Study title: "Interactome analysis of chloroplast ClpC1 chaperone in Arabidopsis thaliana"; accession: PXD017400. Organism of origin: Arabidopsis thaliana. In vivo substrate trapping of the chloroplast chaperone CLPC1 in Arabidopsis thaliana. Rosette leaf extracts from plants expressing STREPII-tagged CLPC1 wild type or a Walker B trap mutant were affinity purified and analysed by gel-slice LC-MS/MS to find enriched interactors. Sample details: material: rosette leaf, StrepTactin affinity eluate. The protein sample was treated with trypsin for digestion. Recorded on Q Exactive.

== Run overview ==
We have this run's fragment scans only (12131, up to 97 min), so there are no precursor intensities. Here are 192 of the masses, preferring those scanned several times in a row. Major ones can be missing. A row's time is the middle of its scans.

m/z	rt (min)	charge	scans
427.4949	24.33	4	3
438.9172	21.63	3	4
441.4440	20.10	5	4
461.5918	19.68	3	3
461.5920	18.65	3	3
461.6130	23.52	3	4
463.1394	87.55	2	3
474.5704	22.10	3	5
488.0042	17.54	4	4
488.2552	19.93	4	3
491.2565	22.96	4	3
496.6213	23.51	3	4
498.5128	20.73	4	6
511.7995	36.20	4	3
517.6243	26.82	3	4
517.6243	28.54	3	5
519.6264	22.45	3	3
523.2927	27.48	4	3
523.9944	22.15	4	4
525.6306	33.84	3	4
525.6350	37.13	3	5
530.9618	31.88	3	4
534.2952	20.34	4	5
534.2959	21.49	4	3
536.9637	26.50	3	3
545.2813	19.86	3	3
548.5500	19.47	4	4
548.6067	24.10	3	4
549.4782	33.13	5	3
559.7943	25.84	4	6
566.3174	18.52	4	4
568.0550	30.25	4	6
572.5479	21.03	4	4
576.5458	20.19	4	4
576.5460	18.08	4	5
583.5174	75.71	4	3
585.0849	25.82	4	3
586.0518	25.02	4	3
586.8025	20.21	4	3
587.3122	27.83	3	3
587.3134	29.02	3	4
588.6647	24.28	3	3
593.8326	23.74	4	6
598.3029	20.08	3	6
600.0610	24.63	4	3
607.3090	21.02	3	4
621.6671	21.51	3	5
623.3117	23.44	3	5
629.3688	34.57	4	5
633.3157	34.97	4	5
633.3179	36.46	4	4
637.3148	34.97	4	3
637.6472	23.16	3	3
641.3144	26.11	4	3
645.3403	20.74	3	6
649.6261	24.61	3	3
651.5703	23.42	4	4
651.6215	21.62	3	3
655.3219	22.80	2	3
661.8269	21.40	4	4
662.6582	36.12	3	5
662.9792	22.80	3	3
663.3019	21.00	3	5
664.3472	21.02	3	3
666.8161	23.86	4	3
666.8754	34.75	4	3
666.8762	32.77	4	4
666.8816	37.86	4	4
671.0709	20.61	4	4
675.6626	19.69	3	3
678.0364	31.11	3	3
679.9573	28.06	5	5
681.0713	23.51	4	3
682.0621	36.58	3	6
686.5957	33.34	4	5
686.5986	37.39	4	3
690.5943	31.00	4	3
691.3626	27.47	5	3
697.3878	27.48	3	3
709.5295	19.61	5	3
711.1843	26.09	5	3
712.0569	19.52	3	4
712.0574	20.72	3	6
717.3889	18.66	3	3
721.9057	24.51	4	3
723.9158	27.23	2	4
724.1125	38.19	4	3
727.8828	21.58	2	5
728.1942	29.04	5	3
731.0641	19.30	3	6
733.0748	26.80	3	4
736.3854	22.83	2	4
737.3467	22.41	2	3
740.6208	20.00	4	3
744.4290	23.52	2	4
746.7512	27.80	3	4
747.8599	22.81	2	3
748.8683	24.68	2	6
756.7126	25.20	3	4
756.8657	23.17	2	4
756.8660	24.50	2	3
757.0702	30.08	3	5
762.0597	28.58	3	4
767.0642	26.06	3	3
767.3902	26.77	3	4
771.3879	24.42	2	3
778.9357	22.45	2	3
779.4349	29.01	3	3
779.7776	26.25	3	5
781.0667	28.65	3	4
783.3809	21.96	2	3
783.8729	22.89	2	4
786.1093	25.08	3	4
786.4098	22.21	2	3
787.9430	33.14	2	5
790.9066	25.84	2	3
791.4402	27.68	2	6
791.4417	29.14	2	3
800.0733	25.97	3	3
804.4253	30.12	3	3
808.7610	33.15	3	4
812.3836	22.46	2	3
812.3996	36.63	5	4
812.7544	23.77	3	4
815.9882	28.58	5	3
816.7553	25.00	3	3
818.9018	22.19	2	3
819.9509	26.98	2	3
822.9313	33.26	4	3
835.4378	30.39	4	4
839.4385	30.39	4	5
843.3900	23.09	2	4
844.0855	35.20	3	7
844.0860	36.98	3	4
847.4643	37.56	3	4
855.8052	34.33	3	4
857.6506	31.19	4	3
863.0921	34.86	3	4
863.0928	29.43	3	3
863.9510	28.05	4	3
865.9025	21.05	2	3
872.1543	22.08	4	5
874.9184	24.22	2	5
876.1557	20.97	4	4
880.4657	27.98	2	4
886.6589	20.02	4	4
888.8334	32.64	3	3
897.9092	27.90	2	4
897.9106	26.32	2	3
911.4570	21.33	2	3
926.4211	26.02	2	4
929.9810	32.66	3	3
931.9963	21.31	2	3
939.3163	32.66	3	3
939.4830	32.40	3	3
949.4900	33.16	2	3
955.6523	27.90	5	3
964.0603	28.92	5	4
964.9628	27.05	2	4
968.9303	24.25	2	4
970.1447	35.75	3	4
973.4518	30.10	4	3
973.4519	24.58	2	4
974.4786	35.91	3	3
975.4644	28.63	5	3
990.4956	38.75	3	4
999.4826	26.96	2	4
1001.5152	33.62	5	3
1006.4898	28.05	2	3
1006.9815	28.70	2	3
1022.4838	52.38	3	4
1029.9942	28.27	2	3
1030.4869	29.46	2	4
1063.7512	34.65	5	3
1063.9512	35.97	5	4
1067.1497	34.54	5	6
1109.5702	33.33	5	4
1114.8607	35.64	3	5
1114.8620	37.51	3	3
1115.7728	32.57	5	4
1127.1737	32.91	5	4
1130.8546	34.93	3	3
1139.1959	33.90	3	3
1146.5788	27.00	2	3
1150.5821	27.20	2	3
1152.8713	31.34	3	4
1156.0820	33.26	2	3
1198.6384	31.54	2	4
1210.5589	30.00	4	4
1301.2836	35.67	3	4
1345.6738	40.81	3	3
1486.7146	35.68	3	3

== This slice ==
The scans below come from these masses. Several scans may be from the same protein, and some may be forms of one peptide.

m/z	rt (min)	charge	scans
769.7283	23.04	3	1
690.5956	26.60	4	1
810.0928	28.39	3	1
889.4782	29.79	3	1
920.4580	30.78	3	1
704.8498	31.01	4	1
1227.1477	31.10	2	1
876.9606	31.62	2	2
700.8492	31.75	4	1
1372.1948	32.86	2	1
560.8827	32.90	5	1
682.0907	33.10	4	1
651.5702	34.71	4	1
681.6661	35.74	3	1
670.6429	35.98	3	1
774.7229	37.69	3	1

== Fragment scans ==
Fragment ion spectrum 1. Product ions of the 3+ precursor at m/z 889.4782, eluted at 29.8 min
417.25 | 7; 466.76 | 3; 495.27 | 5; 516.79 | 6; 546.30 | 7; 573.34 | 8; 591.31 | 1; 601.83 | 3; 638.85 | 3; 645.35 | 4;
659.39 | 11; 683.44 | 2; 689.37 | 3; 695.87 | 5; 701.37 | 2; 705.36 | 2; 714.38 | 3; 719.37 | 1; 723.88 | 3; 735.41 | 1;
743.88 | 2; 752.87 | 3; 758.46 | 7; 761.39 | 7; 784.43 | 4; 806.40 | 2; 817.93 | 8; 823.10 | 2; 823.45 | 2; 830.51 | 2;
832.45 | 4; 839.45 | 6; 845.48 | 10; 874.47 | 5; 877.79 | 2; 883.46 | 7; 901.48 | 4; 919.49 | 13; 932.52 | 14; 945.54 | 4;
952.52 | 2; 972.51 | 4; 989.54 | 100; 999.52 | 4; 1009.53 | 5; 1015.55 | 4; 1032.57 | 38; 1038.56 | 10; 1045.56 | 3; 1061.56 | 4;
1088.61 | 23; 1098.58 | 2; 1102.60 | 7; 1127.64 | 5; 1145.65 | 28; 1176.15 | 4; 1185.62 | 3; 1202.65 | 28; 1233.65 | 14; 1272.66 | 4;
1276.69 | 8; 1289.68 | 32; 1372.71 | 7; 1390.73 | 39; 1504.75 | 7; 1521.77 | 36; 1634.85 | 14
What it could be:
1. TVDFKNTLLIMTSNVGSSVIEKGGR: 0.99
Source protein: Chaperone protein ClpC1, chloroplastic (CLPC1, Q9FI56) (or a close relative)
Marked peaks: y4 (417.25), y9^2 (466.76), y10^2 (495.27), b9^2 (516.79), y5 (546.30), b10^2 (573.34), b5 (591.31), y12^2 (601.83), b11^2 (638.85), y13^2 (645.35), y6 (659.39), b12^2 (689.37), y14^2 (695.87), b6 (705.36), b13-H2O^2 (723.88), y15-NH3^2 (752.87), y7 (758.46), y15^2 (761.39), y22^3 (784.43), b7 (806.40), y16^2 (817.93), b15^2 (839.45), y8 (845.48), y17^2 (874.47), p-H2O^3 (883.46), b8-H2O (901.48), b8 (919.49), y9 (932.52), y10-NH3 (972.51), y10 (989.54), b9-NH3 (1015.55), b9 (1032.57), y20^2 (1038.56), y11 (1088.61), y21^2 (1102.60), b10-H2O (1127.64), b10 (1145.65), y22^2 (1176.15), y12-NH3 (1185.62), y12 (1202.65), y23^2 (1233.65), y13-NH3 (1272.66), b11 (1276.69), y13 (1289.68), y14-H2O (1372.71), y14 (1390.73), y15-NH3 (1504.75), y15 (1521.77), y16 (1634.85)

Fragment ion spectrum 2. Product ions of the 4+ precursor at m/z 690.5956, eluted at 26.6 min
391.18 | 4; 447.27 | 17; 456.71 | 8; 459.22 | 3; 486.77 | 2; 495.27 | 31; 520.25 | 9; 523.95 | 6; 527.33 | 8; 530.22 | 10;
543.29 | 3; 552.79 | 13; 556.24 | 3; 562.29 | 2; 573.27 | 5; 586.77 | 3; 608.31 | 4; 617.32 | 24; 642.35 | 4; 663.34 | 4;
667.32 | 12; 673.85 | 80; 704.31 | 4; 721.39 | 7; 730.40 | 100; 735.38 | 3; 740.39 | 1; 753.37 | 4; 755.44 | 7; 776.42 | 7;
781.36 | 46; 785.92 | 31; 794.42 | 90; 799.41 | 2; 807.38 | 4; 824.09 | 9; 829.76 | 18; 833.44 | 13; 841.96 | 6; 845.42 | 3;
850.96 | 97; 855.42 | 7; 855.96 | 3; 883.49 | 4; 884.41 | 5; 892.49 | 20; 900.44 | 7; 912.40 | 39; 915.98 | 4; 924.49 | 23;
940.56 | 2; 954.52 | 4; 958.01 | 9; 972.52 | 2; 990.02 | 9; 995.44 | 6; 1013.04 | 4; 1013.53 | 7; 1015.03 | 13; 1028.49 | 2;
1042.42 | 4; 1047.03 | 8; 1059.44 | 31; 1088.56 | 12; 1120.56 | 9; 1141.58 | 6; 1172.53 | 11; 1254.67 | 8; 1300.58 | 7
What it could be:
1. AHPDVFNMM[+15.9949]LQILEDGRLTDSKGR: 0.99
Source protein: Chaperone protein ClpC1, chloroplastic (CLPC1, Q9FI56) (or a close relative)
Marked peaks: b7^2 (391.18), y4 (447.27), b8^2 (456.71), internal PDVF (459.22), y9-NH3^2 (486.77), y9^2 (495.27), b5 (520.25), b9^2 (530.22), y10^2 (552.79), y5 (562.29), internal PDVFN (573.27), b10^2 (586.77), y11-H2O^2 (608.31), y11^2 (617.32), y6 (663.34), b6 (667.32), y12^2 (673.85), y13-H2O^2 (721.39), y13^2 (730.40), a7 (753.37), y7 (776.42), b7 (781.36), y14-NH3^2 (785.92), y14^2 (794.42), y15-H2O^2 (841.96), y15^2 (850.96), a8 (884.41), y16-CH4SO^2 (892.49), b8 (912.40), y16-NH3^2 (915.98), y16^2 (924.49), y17-CH4SO^2 (958.01), y9-NH3 (972.52), y17^2 (990.02), b9-CH4SO (995.44), y18-CH4SO^2 (1015.03), b9-NH3 (1042.42), y18^2 (1047.03), b9 (1059.44), y19-CH4SO^2 (1088.56), y19^2 (1120.56), b10 (1172.53), b11 (1300.58)

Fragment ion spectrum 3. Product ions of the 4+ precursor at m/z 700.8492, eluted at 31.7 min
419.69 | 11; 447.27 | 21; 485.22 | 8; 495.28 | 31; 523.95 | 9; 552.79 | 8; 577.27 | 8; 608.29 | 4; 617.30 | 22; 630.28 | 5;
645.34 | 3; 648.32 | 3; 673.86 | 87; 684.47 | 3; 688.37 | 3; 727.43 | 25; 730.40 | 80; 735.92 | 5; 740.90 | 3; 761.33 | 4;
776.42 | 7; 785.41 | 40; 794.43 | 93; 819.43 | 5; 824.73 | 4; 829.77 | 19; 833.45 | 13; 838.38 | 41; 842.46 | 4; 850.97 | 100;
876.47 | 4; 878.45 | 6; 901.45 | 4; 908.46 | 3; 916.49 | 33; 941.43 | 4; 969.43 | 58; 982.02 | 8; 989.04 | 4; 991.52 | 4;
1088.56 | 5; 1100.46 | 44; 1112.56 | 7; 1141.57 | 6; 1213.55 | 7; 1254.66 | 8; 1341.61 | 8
What it could be:
1. [+57.0215]-AHPDVFNMMLQILEDGRLTDSKGR: 0.30
2. AHPD[+57.0215]VFNMMLQILEDGRLTDSKGR: 0.20
3. AH[+57.0215]PDVFNMMLQILEDGRLTDSKGR: 0.15
The fragments leave the site open.
Source protein: Chaperone protein ClpC1, chloroplastic (CLPC1, Q9FI56) (or a close relative), if the peptide is right
Marked peaks for the first candidate: b7^2 (419.69), y4 (447.27), b8^2 (485.22), y9^2 (495.28), y10^2 (552.79), b5 (577.27), y11^2 (617.30), y6-H2O (645.34), y12^2 (673.86), y13^2 (730.40), y7 (776.42), y14-H2O^2 (785.41), y14^2 (794.43), b7 (838.38), y15-NH3^2 (842.46), y15^2 (850.97), y16^2 (916.49), a8 (941.43), b8 (969.43), y17^2 (982.02), b9 (1100.46), y19^2 (1112.56), b10 (1213.55), b11 (1341.61)

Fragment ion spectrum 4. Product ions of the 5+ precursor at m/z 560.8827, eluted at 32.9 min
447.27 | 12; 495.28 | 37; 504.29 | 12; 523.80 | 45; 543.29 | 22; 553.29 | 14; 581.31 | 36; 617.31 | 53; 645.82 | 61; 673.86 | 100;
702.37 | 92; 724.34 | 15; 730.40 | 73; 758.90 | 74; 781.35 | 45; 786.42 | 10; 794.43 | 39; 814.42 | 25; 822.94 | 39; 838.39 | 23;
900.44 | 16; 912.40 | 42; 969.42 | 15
What it could be:
1. AHPDVFNMMLQILEDGRLTDSK[+57.0215]GR: 0.25
2. AHPDVFNMMLQILED[+57.0215]GRLTDSKGR: 0.05
The fragments leave the site open.
Source protein: Chaperone protein ClpC1, chloroplastic (CLPC1, Q9FI56) (or a close relative), if the peptide is right
Marked peaks for the first candidate: y8^2 (495.28), y4 (504.29), y9^2 (523.80), y10^2 (581.31), y11^2 (645.82), y12^2 (702.37), y13^2 (758.90), b7 (781.35), y14-NH3^2 (814.42), y14^2 (822.94), b8 (912.40)

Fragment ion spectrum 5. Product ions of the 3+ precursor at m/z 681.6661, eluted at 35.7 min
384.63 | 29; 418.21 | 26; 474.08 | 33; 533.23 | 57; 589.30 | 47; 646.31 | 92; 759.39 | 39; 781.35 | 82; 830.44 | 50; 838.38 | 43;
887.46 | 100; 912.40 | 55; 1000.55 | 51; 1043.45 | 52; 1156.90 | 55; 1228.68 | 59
What it could be:
1. AHPDVFNMMLQILE[+57.0215]DGR: 0.25
2. AHPDVFNMMLQILED[+57.0215]GR: 0.15
The fragments leave the site open.
Source protein: Chaperone protein ClpC1, chloroplastic (CLPC1, Q9FI56) (or a close relative), if the peptide is right
Marked peaks for the first candidate: y4 (533.23), y5 (646.31), y6 (759.39), b7 (781.35), y7 (887.46), b8 (912.40), y8 (1000.55), b9 (1043.45)

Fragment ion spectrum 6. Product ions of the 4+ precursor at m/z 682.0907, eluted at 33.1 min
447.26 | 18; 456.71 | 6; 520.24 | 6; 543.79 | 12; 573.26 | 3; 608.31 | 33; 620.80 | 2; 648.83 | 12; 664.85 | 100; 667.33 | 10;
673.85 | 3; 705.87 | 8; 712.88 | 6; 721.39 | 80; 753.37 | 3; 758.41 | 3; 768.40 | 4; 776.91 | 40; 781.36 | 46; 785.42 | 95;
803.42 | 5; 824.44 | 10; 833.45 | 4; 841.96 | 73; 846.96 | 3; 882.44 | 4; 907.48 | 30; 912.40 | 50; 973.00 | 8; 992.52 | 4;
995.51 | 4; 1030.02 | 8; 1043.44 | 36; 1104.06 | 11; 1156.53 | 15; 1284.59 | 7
What it could be:
1. AHPDVFNMMLQILEDGRLTD[-18.0106]SKGR: 0.40
2. AHPDVFNMMLQILEDGRLT[-18.0106]DSKGR: 0.30
3. AHPDVFNMMLQILED[-18.0106]GRLTDSKGR: 0.10
The fragments leave the site open.
Source protein: Chaperone protein ClpC1, chloroplastic (CLPC1, Q9FI56) (or a close relative)
Marked peaks for the first candidate: y4 (447.26), b8^2 (456.71), b5 (520.24), y10^2 (543.79), y11^2 (608.31), y12^2 (664.85), b6 (667.33), y13-NH3^2 (712.88), y13^2 (721.39), y7 (758.41), y14-NH3^2 (776.91), b7 (781.36), y14^2 (785.42), y15-NH3^2 (833.45), y15^2 (841.96), y16^2 (907.48), b8 (912.40), y17^2 (973.00), y18^2 (1030.02), b9 (1043.44), b10 (1156.53), b11 (1284.59)

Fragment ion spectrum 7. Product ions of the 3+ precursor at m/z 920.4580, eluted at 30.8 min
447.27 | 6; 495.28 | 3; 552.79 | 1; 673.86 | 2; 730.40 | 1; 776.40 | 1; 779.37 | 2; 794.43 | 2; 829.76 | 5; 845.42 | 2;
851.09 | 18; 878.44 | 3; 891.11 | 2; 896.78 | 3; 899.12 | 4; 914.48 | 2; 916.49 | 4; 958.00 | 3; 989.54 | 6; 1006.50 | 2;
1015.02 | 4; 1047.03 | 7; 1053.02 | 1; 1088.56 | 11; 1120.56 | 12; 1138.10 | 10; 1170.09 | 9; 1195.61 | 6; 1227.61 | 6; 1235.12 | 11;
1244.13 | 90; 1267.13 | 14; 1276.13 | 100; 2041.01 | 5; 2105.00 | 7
Same neutral mass as scan 2, in a different charge state, but 4 min later. A modification may sit on another residue here, which would move the fragments between the two sites. Recurring here: scan 2's y4, y9^2, y10^2, y12^2, y13^2, y14^2, y18^2 and y19^2.
What it could be:
1. AHPDVFNM[+15.9949]MLQILEDGRLTDSKGR: 0.90
2. AHPDVFNMM[+15.9949]LQILEDGRLTDSKGR: 0.05
The fragments leave the site open.
Source protein: Chaperone protein ClpC1, chloroplastic (CLPC1, Q9FI56) (or a close relative)
Marked peaks for the first candidate: y4 (447.27), y9^2 (495.28), y10^2 (552.79), y12^2 (673.86), y13^2 (730.40), y14^2 (794.43), y22^3 (851.09), y23^3 (896.78), y16^2 (916.49), y9 (989.54), y18-CH4SO^2 (1015.02), y18^2 (1047.03), y19-CH4SO^2 (1088.56), y19^2 (1120.56), y20-CH4SO^2 (1138.10), y20^2 (1170.09), y21-CH4SO^2 (1195.61), y21^2 (1227.61), y22-CH4SO^2 (1244.13), y22-H2O^2 (1267.13), y22^2 (1276.13)

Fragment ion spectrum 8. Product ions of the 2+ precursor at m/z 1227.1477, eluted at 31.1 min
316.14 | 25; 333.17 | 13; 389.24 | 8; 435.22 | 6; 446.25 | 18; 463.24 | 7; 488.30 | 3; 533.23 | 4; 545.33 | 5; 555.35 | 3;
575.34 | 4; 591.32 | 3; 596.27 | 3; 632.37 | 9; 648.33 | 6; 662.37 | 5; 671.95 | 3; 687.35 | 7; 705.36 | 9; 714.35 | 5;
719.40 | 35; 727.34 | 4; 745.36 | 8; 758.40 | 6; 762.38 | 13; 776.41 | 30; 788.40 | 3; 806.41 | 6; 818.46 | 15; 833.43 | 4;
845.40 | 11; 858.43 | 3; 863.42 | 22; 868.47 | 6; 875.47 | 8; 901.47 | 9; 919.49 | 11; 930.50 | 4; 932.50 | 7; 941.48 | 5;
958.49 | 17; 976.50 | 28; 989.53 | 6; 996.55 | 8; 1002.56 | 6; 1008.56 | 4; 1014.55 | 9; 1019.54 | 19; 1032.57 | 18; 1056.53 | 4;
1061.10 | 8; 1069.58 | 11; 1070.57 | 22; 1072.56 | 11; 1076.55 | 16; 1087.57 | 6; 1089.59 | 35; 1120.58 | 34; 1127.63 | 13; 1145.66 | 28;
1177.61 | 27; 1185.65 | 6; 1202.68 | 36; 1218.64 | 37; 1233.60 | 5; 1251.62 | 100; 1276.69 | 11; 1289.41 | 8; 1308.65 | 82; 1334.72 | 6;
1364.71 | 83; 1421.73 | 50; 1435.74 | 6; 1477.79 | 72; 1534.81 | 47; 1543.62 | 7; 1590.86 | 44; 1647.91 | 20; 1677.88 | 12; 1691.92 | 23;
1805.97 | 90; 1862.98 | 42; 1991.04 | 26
Against scan 1, the neutral mass is about 213.13 Da lighter. Shared peaks include that scan's b5, b6, b7, b8, b9, b10 and b11. Moved by the same mass: that scan's y6 to 446.25 (y3 here), y7 to 545.33 (y4 here), y8 to 632.37 (y5 here), y9 to 719.40 (y6 here), y10 to 776.41 (y7 here).
What it could be:
1. TVDFKNTLLIMTSNVGSSVIE[+57.0215]K: 0.60
2. TVDFK[+57.0215]NTLLIMTSNVGSSVIEK: 0.10
The fragments leave the site open.
Source protein: Chaperone protein ClpC1, chloroplastic (CLPC1, Q9FI56) (or a close relative), if the peptide is right
Marked peaks for the first candidate: y3 (446.25), y4 (545.33), b5 (591.32), y5 (632.37), b6-H2O (687.35), b6 (705.36), y6 (719.40), y7-H2O (758.40), y7 (776.41), b7-H2O (788.40), b7 (806.41), y8 (875.47), b8-H2O (901.47), b8 (919.49), y9 (989.53), b9-H2O (1014.55), b9 (1032.57), y19^2 (1069.58), y10 (1076.55), b10-H2O (1127.63), b10 (1145.66), y11 (1177.61), p-NH3^2 (1218.64), b11 (1276.69), y12 (1308.65), y13 (1421.73), y14 (1534.81), y15 (1647.91), b15 (1677.88), y17 (1862.98), b19-NH3 (1991.04)

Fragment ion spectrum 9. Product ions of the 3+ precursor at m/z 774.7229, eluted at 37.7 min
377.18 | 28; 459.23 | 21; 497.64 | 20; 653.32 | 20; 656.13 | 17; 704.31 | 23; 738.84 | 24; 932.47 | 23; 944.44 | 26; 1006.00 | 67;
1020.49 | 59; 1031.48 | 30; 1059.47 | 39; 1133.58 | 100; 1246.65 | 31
What it could be:
1. PDVFNMMLQILEDGRLTDSK: 0.90
Source protein: Chaperone protein ClpC1, chloroplastic (CLPC1, Q9FI56) (or a close relative)
Marked peaks: b4 (459.23), b6 (704.31), y16^2 (932.47), y17^2 (1006.00), y9 (1020.49), b9-NH3 (1059.47), y10 (1133.58)

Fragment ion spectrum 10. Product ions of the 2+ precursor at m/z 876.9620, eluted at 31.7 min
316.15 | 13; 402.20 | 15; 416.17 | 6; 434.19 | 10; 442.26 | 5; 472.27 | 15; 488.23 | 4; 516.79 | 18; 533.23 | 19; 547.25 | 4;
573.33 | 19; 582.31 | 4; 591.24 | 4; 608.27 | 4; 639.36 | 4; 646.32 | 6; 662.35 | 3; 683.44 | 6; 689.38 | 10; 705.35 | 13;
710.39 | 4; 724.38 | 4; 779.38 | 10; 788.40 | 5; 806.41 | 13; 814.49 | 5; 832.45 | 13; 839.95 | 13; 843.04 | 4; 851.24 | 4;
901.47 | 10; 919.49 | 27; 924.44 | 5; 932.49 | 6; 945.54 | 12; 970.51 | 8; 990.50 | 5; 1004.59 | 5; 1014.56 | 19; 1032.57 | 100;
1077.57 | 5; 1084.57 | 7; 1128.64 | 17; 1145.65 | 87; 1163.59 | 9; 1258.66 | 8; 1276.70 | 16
Compared with scan 1, this peptide measures about 913.50 Da lighter. The peaks in common include that scan's b7, b8, b9, b9^2, b10, b10^2, b11 and b12^2. Moved by the same mass: that scan's y15 to 608.27 (y6 here).
What it could be:
1. TVDFKNTLLIMTSNVG: 0.99
Source protein: Chaperone protein ClpC1, chloroplastic (CLPC1, Q9FI56) (or a close relative)
Marked peaks: b3 (316.15), internal TSNV (402.20), b9^2 (516.79), b10^2 (573.33), y6-NH3 (591.24), y6 (608.27), b12^2 (689.38), b6 (705.35), y13-H2O^2 (710.39), b13-NH3^2 (724.38), b7-H2O (788.40), b7 (806.41), b8-H2O (901.47), b8 (919.49), b9-H2O (1014.56), b9 (1032.57), b10-NH3 (1128.64), b10 (1145.65), b11 (1276.70)

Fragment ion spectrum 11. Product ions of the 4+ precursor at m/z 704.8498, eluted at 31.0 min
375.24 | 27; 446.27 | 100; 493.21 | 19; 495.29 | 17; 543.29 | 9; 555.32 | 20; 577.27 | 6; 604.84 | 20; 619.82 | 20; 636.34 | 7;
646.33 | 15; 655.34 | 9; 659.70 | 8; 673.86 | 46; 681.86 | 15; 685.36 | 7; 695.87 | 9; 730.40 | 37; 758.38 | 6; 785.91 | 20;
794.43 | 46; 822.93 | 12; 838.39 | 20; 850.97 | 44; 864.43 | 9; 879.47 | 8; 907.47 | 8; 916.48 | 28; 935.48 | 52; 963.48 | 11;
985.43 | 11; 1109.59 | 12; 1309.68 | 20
What it could be:
1. [+57.0215]-AHPDVFNM[+15.9949]MLQILEDGRLTDSKGR: 0.20
2. AHPD[+57.0215]VFNM[+15.9949]MLQILEDGRLTDSKGR: 0.10
3. AH[+57.0215]PDVFNM[+15.9949]MLQILEDGRLTDSKGR: 0.05
The fragments leave the site open.
Source protein: Chaperone protein ClpC1, chloroplastic (CLPC1, Q9FI56) (or a close relative), if the peptide is right
Marked peaks for the first candidate: b8^2 (493.21), y9^2 (495.29), b5 (577.27), y6-NH3 (646.33), y12^2 (673.86), y13^2 (730.40), y14-NH3^2 (785.91), y14^2 (794.43), b7 (838.39), y15^2 (850.97), y16-H2O^2 (907.47), y16^2 (916.48), b8 (985.43)

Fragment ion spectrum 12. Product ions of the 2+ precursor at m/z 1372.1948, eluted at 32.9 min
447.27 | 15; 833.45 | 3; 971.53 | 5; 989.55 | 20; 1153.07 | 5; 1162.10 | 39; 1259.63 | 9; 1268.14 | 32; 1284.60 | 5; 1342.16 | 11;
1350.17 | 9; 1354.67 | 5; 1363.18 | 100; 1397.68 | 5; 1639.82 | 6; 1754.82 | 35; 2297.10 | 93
Against scan 7, this peptide measures about 15.98 Da lighter. Shared peaks include scan 7's y4 and y9. Moved by the same mass, divided by the ion's charge: that scan's y20^2 to 1162.10, y22^2 to 1268.14.
What it could be:
1. AHPDVFNMMLQILEDGRLTDSKGR: 0.90
Source protein: Chaperone protein ClpC1, chloroplastic (CLPC1, Q9FI56) (or a close relative)
Marked peaks: y4 (447.27), y9-H2O (971.53), y9 (989.55), y20^2 (1162.10), y22-NH3^2 (1259.63), y22^2 (1268.14), b11 (1284.60), p-H2O^2 (1363.18), b12 (1397.68), b14 (1639.82), b15 (1754.82), b20 (2297.10)

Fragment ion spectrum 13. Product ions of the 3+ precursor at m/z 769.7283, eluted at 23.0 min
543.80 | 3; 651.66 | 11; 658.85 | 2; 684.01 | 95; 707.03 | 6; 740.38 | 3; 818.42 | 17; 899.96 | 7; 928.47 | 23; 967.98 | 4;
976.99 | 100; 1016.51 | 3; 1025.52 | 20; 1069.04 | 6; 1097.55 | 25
What it could be:
1. IGSPPGYVGYTEGGQLTEAVRR: 0.90
Source protein: Chaperone protein ClpC1, chloroplastic (CLPC1, Q9FI56) (or a close relative)
Marked peaks: y10^2 (543.80), y12^2 (658.85), y19^3 (684.01), y13^2 (740.38), y15^2 (818.42), y16^2 (899.96), y17^2 (928.47), y18-H2O^2 (967.98), y18^2 (976.99), y19-H2O^2 (1016.51), y19^2 (1025.52), y20^2 (1069.04), y21^2 (1097.55)

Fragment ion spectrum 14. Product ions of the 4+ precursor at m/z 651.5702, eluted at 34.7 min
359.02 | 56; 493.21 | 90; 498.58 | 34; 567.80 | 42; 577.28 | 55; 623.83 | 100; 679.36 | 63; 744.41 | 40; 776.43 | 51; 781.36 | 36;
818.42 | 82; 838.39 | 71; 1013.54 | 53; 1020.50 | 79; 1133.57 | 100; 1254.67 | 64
What it could be:
1. [+57.0215]-AHPDVFNM[+15.9949]MLQILEDGRLTDSK: 0.15
2. AHPD[+57.0215]VFNM[+15.9949]MLQILEDGRLTDSK: 0.10
3. AH[+57.0215]PDVFNM[+15.9949]MLQILEDGRLTDSK: 0.05
The fragments leave the site open.
Source protein: Chaperone protein ClpC1, chloroplastic (CLPC1, Q9FI56) (or a close relative), if the peptide is right
Marked peaks for the first candidate: b8^2 (493.21), b5 (577.28), y11^2 (623.83), y12-NH3^2 (679.36), y13^2 (744.41), y7 (776.43), b7 (838.39), y9 (1020.50), y10 (1133.57)

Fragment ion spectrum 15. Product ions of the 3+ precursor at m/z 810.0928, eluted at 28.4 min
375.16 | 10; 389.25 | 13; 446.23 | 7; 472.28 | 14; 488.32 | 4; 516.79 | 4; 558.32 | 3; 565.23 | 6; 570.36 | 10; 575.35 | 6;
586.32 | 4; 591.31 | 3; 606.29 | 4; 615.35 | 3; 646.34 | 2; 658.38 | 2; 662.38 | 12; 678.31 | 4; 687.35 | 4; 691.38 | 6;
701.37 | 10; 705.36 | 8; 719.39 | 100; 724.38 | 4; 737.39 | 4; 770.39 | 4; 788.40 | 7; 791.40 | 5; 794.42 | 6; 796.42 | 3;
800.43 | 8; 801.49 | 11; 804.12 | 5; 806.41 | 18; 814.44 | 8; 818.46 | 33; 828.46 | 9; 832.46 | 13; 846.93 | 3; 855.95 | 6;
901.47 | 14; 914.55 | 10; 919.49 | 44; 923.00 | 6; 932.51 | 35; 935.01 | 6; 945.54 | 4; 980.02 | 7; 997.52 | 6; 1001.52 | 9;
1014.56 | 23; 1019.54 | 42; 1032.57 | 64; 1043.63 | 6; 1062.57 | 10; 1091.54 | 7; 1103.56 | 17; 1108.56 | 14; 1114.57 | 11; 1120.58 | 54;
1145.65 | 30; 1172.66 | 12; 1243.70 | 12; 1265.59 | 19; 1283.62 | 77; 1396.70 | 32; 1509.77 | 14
Relative to scan 1, the neutral mass is about 238.16 Da lighter. Shared peaks include that scan's b5, b6, b7, b8, b9, b9^2 and b10. Moved by the same mass, divided by the ion's charge: that scan's y15 to 1283.62 (y12 here), y16 to 1396.70 (y13 here), y23^2 to 1114.57 (y20^2 here).
What it could be:
1. TVDFKNTLLIM[+31.9898]TSNVGSSVIEK: 0.90
Source protein: Chaperone protein ClpC1, chloroplastic (CLPC1, Q9FI56) (or a close relative)
Marked peaks: y4 (488.32), b9^2 (516.79), y5-NH3 (558.32), y5 (575.35), b5 (591.31), b11-NH3^2 (646.34), y6 (662.38), b6-H2O (687.35), y7-H2O (701.37), b6 (705.36), y7 (719.39), b7-H2O (788.40), b7 (806.41), y8 (818.46), b15-NH3^2 (846.93), b8-H2O (901.47), b8 (919.49), y9 (932.51), y10-H2O (1001.52), b9-H2O (1014.56), y10 (1019.54), b9 (1032.57), y11-NH3 (1103.56), y20^2 (1114.57), y11 (1120.58), b10 (1145.65), y12-H2O (1265.59), y12 (1283.62), y13 (1396.70), y14 (1509.77)

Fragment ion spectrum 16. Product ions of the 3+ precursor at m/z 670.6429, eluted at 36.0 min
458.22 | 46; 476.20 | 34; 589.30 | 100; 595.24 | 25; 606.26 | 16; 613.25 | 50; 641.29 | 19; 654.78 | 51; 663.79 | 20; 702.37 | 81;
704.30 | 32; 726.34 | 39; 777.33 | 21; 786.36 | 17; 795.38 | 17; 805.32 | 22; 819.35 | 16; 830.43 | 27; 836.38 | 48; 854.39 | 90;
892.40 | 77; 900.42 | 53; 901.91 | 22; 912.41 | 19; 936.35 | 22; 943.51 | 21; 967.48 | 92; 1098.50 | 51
What it could be:
1. AHPDVFNMMLQILEDGR and an aluminium ion in place of three protons (+23.958 Da), position not fixed by the fragments: 0.40
Source protein: Chaperone protein ClpC1, chloroplastic (CLPC1, Q9FI56) (or a close relative), if the peptide is right
Marked peaks: y4 (476.20), y5 (589.30), b11^2 (654.78), y6 (702.37), b7 (805.32), y7 (830.43), y15-H2O^2 (892.40), b8 (936.35), y8 (943.51)

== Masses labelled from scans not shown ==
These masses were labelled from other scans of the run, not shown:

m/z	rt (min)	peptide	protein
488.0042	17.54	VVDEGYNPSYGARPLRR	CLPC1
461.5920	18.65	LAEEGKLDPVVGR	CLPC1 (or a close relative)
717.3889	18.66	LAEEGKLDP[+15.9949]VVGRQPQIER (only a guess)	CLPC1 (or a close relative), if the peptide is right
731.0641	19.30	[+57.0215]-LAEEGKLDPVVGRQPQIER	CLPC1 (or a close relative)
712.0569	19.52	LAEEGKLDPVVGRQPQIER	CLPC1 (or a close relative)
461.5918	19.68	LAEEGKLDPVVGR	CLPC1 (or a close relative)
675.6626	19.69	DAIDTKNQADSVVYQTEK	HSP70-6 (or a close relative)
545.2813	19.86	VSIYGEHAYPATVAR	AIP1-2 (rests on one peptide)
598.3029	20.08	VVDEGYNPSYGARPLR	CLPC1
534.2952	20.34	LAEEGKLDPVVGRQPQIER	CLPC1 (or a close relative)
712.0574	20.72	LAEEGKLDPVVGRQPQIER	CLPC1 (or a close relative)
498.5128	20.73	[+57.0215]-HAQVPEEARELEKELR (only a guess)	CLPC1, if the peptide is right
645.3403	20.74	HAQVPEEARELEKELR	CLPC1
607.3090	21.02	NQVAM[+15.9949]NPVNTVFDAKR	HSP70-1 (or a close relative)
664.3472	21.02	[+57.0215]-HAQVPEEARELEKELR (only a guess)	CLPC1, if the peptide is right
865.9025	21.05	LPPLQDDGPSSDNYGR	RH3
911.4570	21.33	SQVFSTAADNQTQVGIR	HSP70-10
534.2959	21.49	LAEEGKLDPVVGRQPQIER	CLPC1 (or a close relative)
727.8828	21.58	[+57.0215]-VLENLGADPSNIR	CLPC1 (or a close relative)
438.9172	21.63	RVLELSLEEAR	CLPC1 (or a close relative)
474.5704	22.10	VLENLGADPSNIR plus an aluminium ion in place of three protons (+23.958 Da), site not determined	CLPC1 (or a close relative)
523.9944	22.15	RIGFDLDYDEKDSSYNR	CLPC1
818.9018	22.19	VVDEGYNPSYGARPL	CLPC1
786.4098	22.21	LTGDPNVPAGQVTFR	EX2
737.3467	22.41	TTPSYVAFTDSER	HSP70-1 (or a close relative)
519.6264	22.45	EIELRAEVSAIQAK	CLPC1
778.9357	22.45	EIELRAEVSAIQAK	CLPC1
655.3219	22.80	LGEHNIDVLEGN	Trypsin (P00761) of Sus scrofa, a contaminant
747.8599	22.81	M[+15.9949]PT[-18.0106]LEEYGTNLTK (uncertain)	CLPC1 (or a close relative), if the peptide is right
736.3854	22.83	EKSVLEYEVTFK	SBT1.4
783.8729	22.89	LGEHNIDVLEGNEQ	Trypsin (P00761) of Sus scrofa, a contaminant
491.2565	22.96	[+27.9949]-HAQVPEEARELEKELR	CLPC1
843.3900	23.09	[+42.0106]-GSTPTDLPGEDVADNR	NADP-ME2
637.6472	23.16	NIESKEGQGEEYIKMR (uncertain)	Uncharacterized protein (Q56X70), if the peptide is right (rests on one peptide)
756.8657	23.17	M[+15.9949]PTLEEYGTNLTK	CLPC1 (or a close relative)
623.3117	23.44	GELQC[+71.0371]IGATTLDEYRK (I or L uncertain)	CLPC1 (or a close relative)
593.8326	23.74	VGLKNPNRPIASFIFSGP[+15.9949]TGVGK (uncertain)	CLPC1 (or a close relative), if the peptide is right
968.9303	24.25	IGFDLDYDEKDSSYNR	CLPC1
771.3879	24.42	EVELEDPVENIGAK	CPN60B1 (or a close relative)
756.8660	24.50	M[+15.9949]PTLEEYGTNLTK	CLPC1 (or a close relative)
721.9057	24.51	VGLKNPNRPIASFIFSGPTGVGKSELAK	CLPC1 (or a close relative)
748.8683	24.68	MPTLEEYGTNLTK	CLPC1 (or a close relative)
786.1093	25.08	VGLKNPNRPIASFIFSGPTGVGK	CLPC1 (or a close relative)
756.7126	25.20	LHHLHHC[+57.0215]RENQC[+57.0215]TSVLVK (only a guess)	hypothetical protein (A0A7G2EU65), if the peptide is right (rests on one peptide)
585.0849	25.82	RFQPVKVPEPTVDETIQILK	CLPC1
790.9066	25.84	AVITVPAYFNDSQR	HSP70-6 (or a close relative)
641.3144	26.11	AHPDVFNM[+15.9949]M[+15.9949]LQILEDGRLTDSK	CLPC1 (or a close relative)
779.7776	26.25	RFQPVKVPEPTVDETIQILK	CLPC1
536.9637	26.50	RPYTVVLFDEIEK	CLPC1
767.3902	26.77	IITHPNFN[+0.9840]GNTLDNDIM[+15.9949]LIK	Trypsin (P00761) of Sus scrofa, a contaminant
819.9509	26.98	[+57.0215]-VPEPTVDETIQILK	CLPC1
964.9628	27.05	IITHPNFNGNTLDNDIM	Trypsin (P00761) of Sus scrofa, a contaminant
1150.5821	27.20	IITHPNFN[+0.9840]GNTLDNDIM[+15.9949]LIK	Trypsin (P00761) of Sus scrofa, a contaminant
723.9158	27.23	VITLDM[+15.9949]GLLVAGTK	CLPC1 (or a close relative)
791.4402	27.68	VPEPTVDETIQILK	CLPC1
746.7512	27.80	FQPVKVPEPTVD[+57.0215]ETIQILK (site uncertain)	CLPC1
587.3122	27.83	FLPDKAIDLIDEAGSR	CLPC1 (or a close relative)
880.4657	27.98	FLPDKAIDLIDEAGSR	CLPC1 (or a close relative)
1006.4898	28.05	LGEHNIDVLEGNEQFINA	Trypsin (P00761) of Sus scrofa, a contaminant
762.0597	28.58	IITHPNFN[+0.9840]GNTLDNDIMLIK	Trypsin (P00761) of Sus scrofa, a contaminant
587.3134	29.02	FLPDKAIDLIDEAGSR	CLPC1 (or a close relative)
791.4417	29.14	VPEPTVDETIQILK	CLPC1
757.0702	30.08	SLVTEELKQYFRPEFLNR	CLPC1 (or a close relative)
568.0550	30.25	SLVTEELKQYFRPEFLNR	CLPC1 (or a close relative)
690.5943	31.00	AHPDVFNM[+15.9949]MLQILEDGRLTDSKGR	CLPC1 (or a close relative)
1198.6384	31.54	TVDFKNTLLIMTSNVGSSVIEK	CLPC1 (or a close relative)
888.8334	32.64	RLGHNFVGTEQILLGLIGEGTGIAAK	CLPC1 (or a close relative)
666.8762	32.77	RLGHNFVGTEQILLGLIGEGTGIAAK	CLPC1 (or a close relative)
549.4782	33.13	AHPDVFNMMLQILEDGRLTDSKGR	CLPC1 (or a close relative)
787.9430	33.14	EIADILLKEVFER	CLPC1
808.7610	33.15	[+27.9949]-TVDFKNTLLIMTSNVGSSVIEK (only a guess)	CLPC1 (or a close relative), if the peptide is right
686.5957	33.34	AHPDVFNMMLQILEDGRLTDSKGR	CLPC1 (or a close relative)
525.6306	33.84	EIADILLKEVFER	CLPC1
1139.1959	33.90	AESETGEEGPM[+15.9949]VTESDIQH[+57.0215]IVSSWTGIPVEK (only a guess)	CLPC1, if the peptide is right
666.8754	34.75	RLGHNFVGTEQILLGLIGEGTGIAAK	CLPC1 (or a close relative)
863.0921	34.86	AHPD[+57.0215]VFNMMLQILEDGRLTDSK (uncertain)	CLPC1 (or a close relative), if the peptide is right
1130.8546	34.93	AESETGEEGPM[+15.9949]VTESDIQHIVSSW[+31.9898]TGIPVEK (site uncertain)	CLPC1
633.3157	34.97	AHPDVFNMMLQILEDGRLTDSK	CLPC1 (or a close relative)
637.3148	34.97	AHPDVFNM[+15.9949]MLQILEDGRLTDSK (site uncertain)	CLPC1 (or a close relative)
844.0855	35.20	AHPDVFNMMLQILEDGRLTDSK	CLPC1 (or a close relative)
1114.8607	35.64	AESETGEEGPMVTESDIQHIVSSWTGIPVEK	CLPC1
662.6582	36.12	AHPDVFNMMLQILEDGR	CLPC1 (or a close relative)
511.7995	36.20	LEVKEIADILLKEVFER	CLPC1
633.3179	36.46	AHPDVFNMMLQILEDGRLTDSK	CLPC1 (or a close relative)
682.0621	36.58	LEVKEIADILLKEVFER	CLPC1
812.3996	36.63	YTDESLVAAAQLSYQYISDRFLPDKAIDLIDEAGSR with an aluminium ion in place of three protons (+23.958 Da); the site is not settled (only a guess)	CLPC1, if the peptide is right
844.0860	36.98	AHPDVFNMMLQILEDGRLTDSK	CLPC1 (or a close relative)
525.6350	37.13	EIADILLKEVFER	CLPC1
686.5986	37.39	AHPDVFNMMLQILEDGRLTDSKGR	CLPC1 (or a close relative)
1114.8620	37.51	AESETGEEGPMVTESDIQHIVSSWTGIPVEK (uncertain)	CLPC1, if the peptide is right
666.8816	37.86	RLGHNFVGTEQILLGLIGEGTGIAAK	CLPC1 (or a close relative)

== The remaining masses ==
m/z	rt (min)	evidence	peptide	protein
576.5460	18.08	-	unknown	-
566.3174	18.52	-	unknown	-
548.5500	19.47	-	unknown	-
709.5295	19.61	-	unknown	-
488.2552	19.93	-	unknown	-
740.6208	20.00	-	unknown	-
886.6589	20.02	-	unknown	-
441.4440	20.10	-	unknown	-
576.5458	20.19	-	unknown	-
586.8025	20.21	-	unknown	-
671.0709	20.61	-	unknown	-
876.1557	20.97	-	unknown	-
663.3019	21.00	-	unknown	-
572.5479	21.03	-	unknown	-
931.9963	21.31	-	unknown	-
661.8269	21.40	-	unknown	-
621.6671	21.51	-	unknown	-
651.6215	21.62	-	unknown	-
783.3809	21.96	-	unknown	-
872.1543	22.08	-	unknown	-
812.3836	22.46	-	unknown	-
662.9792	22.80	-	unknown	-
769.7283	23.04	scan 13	IGSPPGYVGYTEGGQLTEAVRR	CLPC1 (or a close relative)
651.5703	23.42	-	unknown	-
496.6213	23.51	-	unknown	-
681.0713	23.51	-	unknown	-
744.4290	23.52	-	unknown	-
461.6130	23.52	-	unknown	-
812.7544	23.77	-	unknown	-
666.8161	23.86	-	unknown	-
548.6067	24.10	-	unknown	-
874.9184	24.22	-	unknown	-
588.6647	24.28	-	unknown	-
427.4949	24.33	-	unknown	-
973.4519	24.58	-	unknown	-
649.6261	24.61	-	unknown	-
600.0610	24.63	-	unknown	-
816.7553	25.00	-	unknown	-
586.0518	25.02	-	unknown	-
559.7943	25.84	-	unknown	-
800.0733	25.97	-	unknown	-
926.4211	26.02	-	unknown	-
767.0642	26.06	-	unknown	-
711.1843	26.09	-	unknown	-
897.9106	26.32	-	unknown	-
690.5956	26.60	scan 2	AHPDVFNMM[+15.9949]LQILEDGRLTDSKGR	CLPC1 (or a close relative)
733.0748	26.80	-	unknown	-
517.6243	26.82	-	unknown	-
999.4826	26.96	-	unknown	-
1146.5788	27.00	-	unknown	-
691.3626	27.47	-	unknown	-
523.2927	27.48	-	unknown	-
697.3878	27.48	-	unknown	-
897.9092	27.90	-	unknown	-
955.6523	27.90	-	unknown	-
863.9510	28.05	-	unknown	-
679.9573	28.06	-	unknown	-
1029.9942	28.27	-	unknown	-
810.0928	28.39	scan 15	TVDFKNTLLIM[+31.9898]TSNVGSSVIEK	CLPC1 (or a close relative)
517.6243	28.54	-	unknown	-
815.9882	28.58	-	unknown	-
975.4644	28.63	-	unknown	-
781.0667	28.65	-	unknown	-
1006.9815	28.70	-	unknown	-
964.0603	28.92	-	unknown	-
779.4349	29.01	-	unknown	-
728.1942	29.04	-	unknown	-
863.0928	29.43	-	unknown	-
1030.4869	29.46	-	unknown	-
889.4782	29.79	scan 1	TVDFKNTLLIMTSNVGSSVIEKGGR	CLPC1 (or a close relative)
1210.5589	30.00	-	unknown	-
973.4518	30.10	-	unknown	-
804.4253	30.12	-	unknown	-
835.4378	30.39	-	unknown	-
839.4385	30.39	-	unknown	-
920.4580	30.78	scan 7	AHPDVFNM[+15.9949]MLQILEDGRLTDSKGR (site uncertain)	CLPC1 (or a close relative)
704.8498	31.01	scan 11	[+57.0215]-AHPDVFNM[+15.9949]MLQILEDGRLTDSKGR (only a guess)	CLPC1 (or a close relative), if the peptide is right
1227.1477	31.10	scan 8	TVDFKNTLLIMTSNVGSSVIE[+57.0215]K (uncertain)	CLPC1 (or a close relative), if the peptide is right
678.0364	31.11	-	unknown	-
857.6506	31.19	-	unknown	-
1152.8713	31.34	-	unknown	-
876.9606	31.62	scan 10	TVDFKNTLLIMTSNVG	CLPC1 (or a close relative)
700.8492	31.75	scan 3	[+57.0215]-AHPDVFNMMLQILEDGRLTDSKGR (only a guess)	CLPC1 (or a close relative), if the peptide is right
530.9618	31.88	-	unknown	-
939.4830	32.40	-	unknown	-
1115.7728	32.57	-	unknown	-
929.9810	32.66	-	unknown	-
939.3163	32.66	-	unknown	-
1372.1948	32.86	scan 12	AHPDVFNMMLQILEDGRLTDSKGR	CLPC1 (or a close relative)
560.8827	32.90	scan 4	AHPDVFNMMLQILEDGRLTDSK[+57.0215]GR (only a guess)	CLPC1 (or a close relative), if the peptide is right
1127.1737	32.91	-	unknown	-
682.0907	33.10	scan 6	AHPDVFNMMLQILEDGRLTD[-18.0106]SKGR (site uncertain)	CLPC1 (or a close relative)
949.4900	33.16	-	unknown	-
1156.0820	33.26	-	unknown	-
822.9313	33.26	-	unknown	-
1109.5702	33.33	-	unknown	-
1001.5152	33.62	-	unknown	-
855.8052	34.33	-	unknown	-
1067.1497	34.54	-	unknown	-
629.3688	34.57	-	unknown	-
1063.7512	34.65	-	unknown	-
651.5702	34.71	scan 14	[+57.0215]-AHPDVFNM[+15.9949]MLQILEDGRLTDSK (only a guess)	CLPC1 (or a close relative), if the peptide is right
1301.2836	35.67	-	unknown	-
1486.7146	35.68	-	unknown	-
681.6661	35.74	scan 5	AHPDVFNMMLQILE[+57.0215]DGR (only a guess)	CLPC1 (or a close relative), if the peptide is right
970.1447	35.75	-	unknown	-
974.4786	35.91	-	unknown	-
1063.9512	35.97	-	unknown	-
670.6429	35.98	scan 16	AHPDVFNMMLQILEDGR and an aluminium ion in place of three protons (+23.958 Da), position not fixed by the fragments (only a guess)	CLPC1 (or a close relative), if the peptide is right
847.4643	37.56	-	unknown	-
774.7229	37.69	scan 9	PDVFNMMLQILEDGRLTDSK	CLPC1 (or a close relative)
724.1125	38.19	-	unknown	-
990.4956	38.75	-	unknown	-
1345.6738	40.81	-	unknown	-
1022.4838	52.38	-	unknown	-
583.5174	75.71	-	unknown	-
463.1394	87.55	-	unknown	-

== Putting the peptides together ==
- Scans 1, 2, 6, 7, 9, 10, 12, 13 and 15: 6 peptides of Chaperone protein ClpC1, chloroplastic (CLPC1, Q9FI56). These scans cover residues 687-708 and 722-770 of its 929 residues. Each could also come from a close relative. Scans 3, 4, 5, 8, 11, 14 and 16 may belong here too.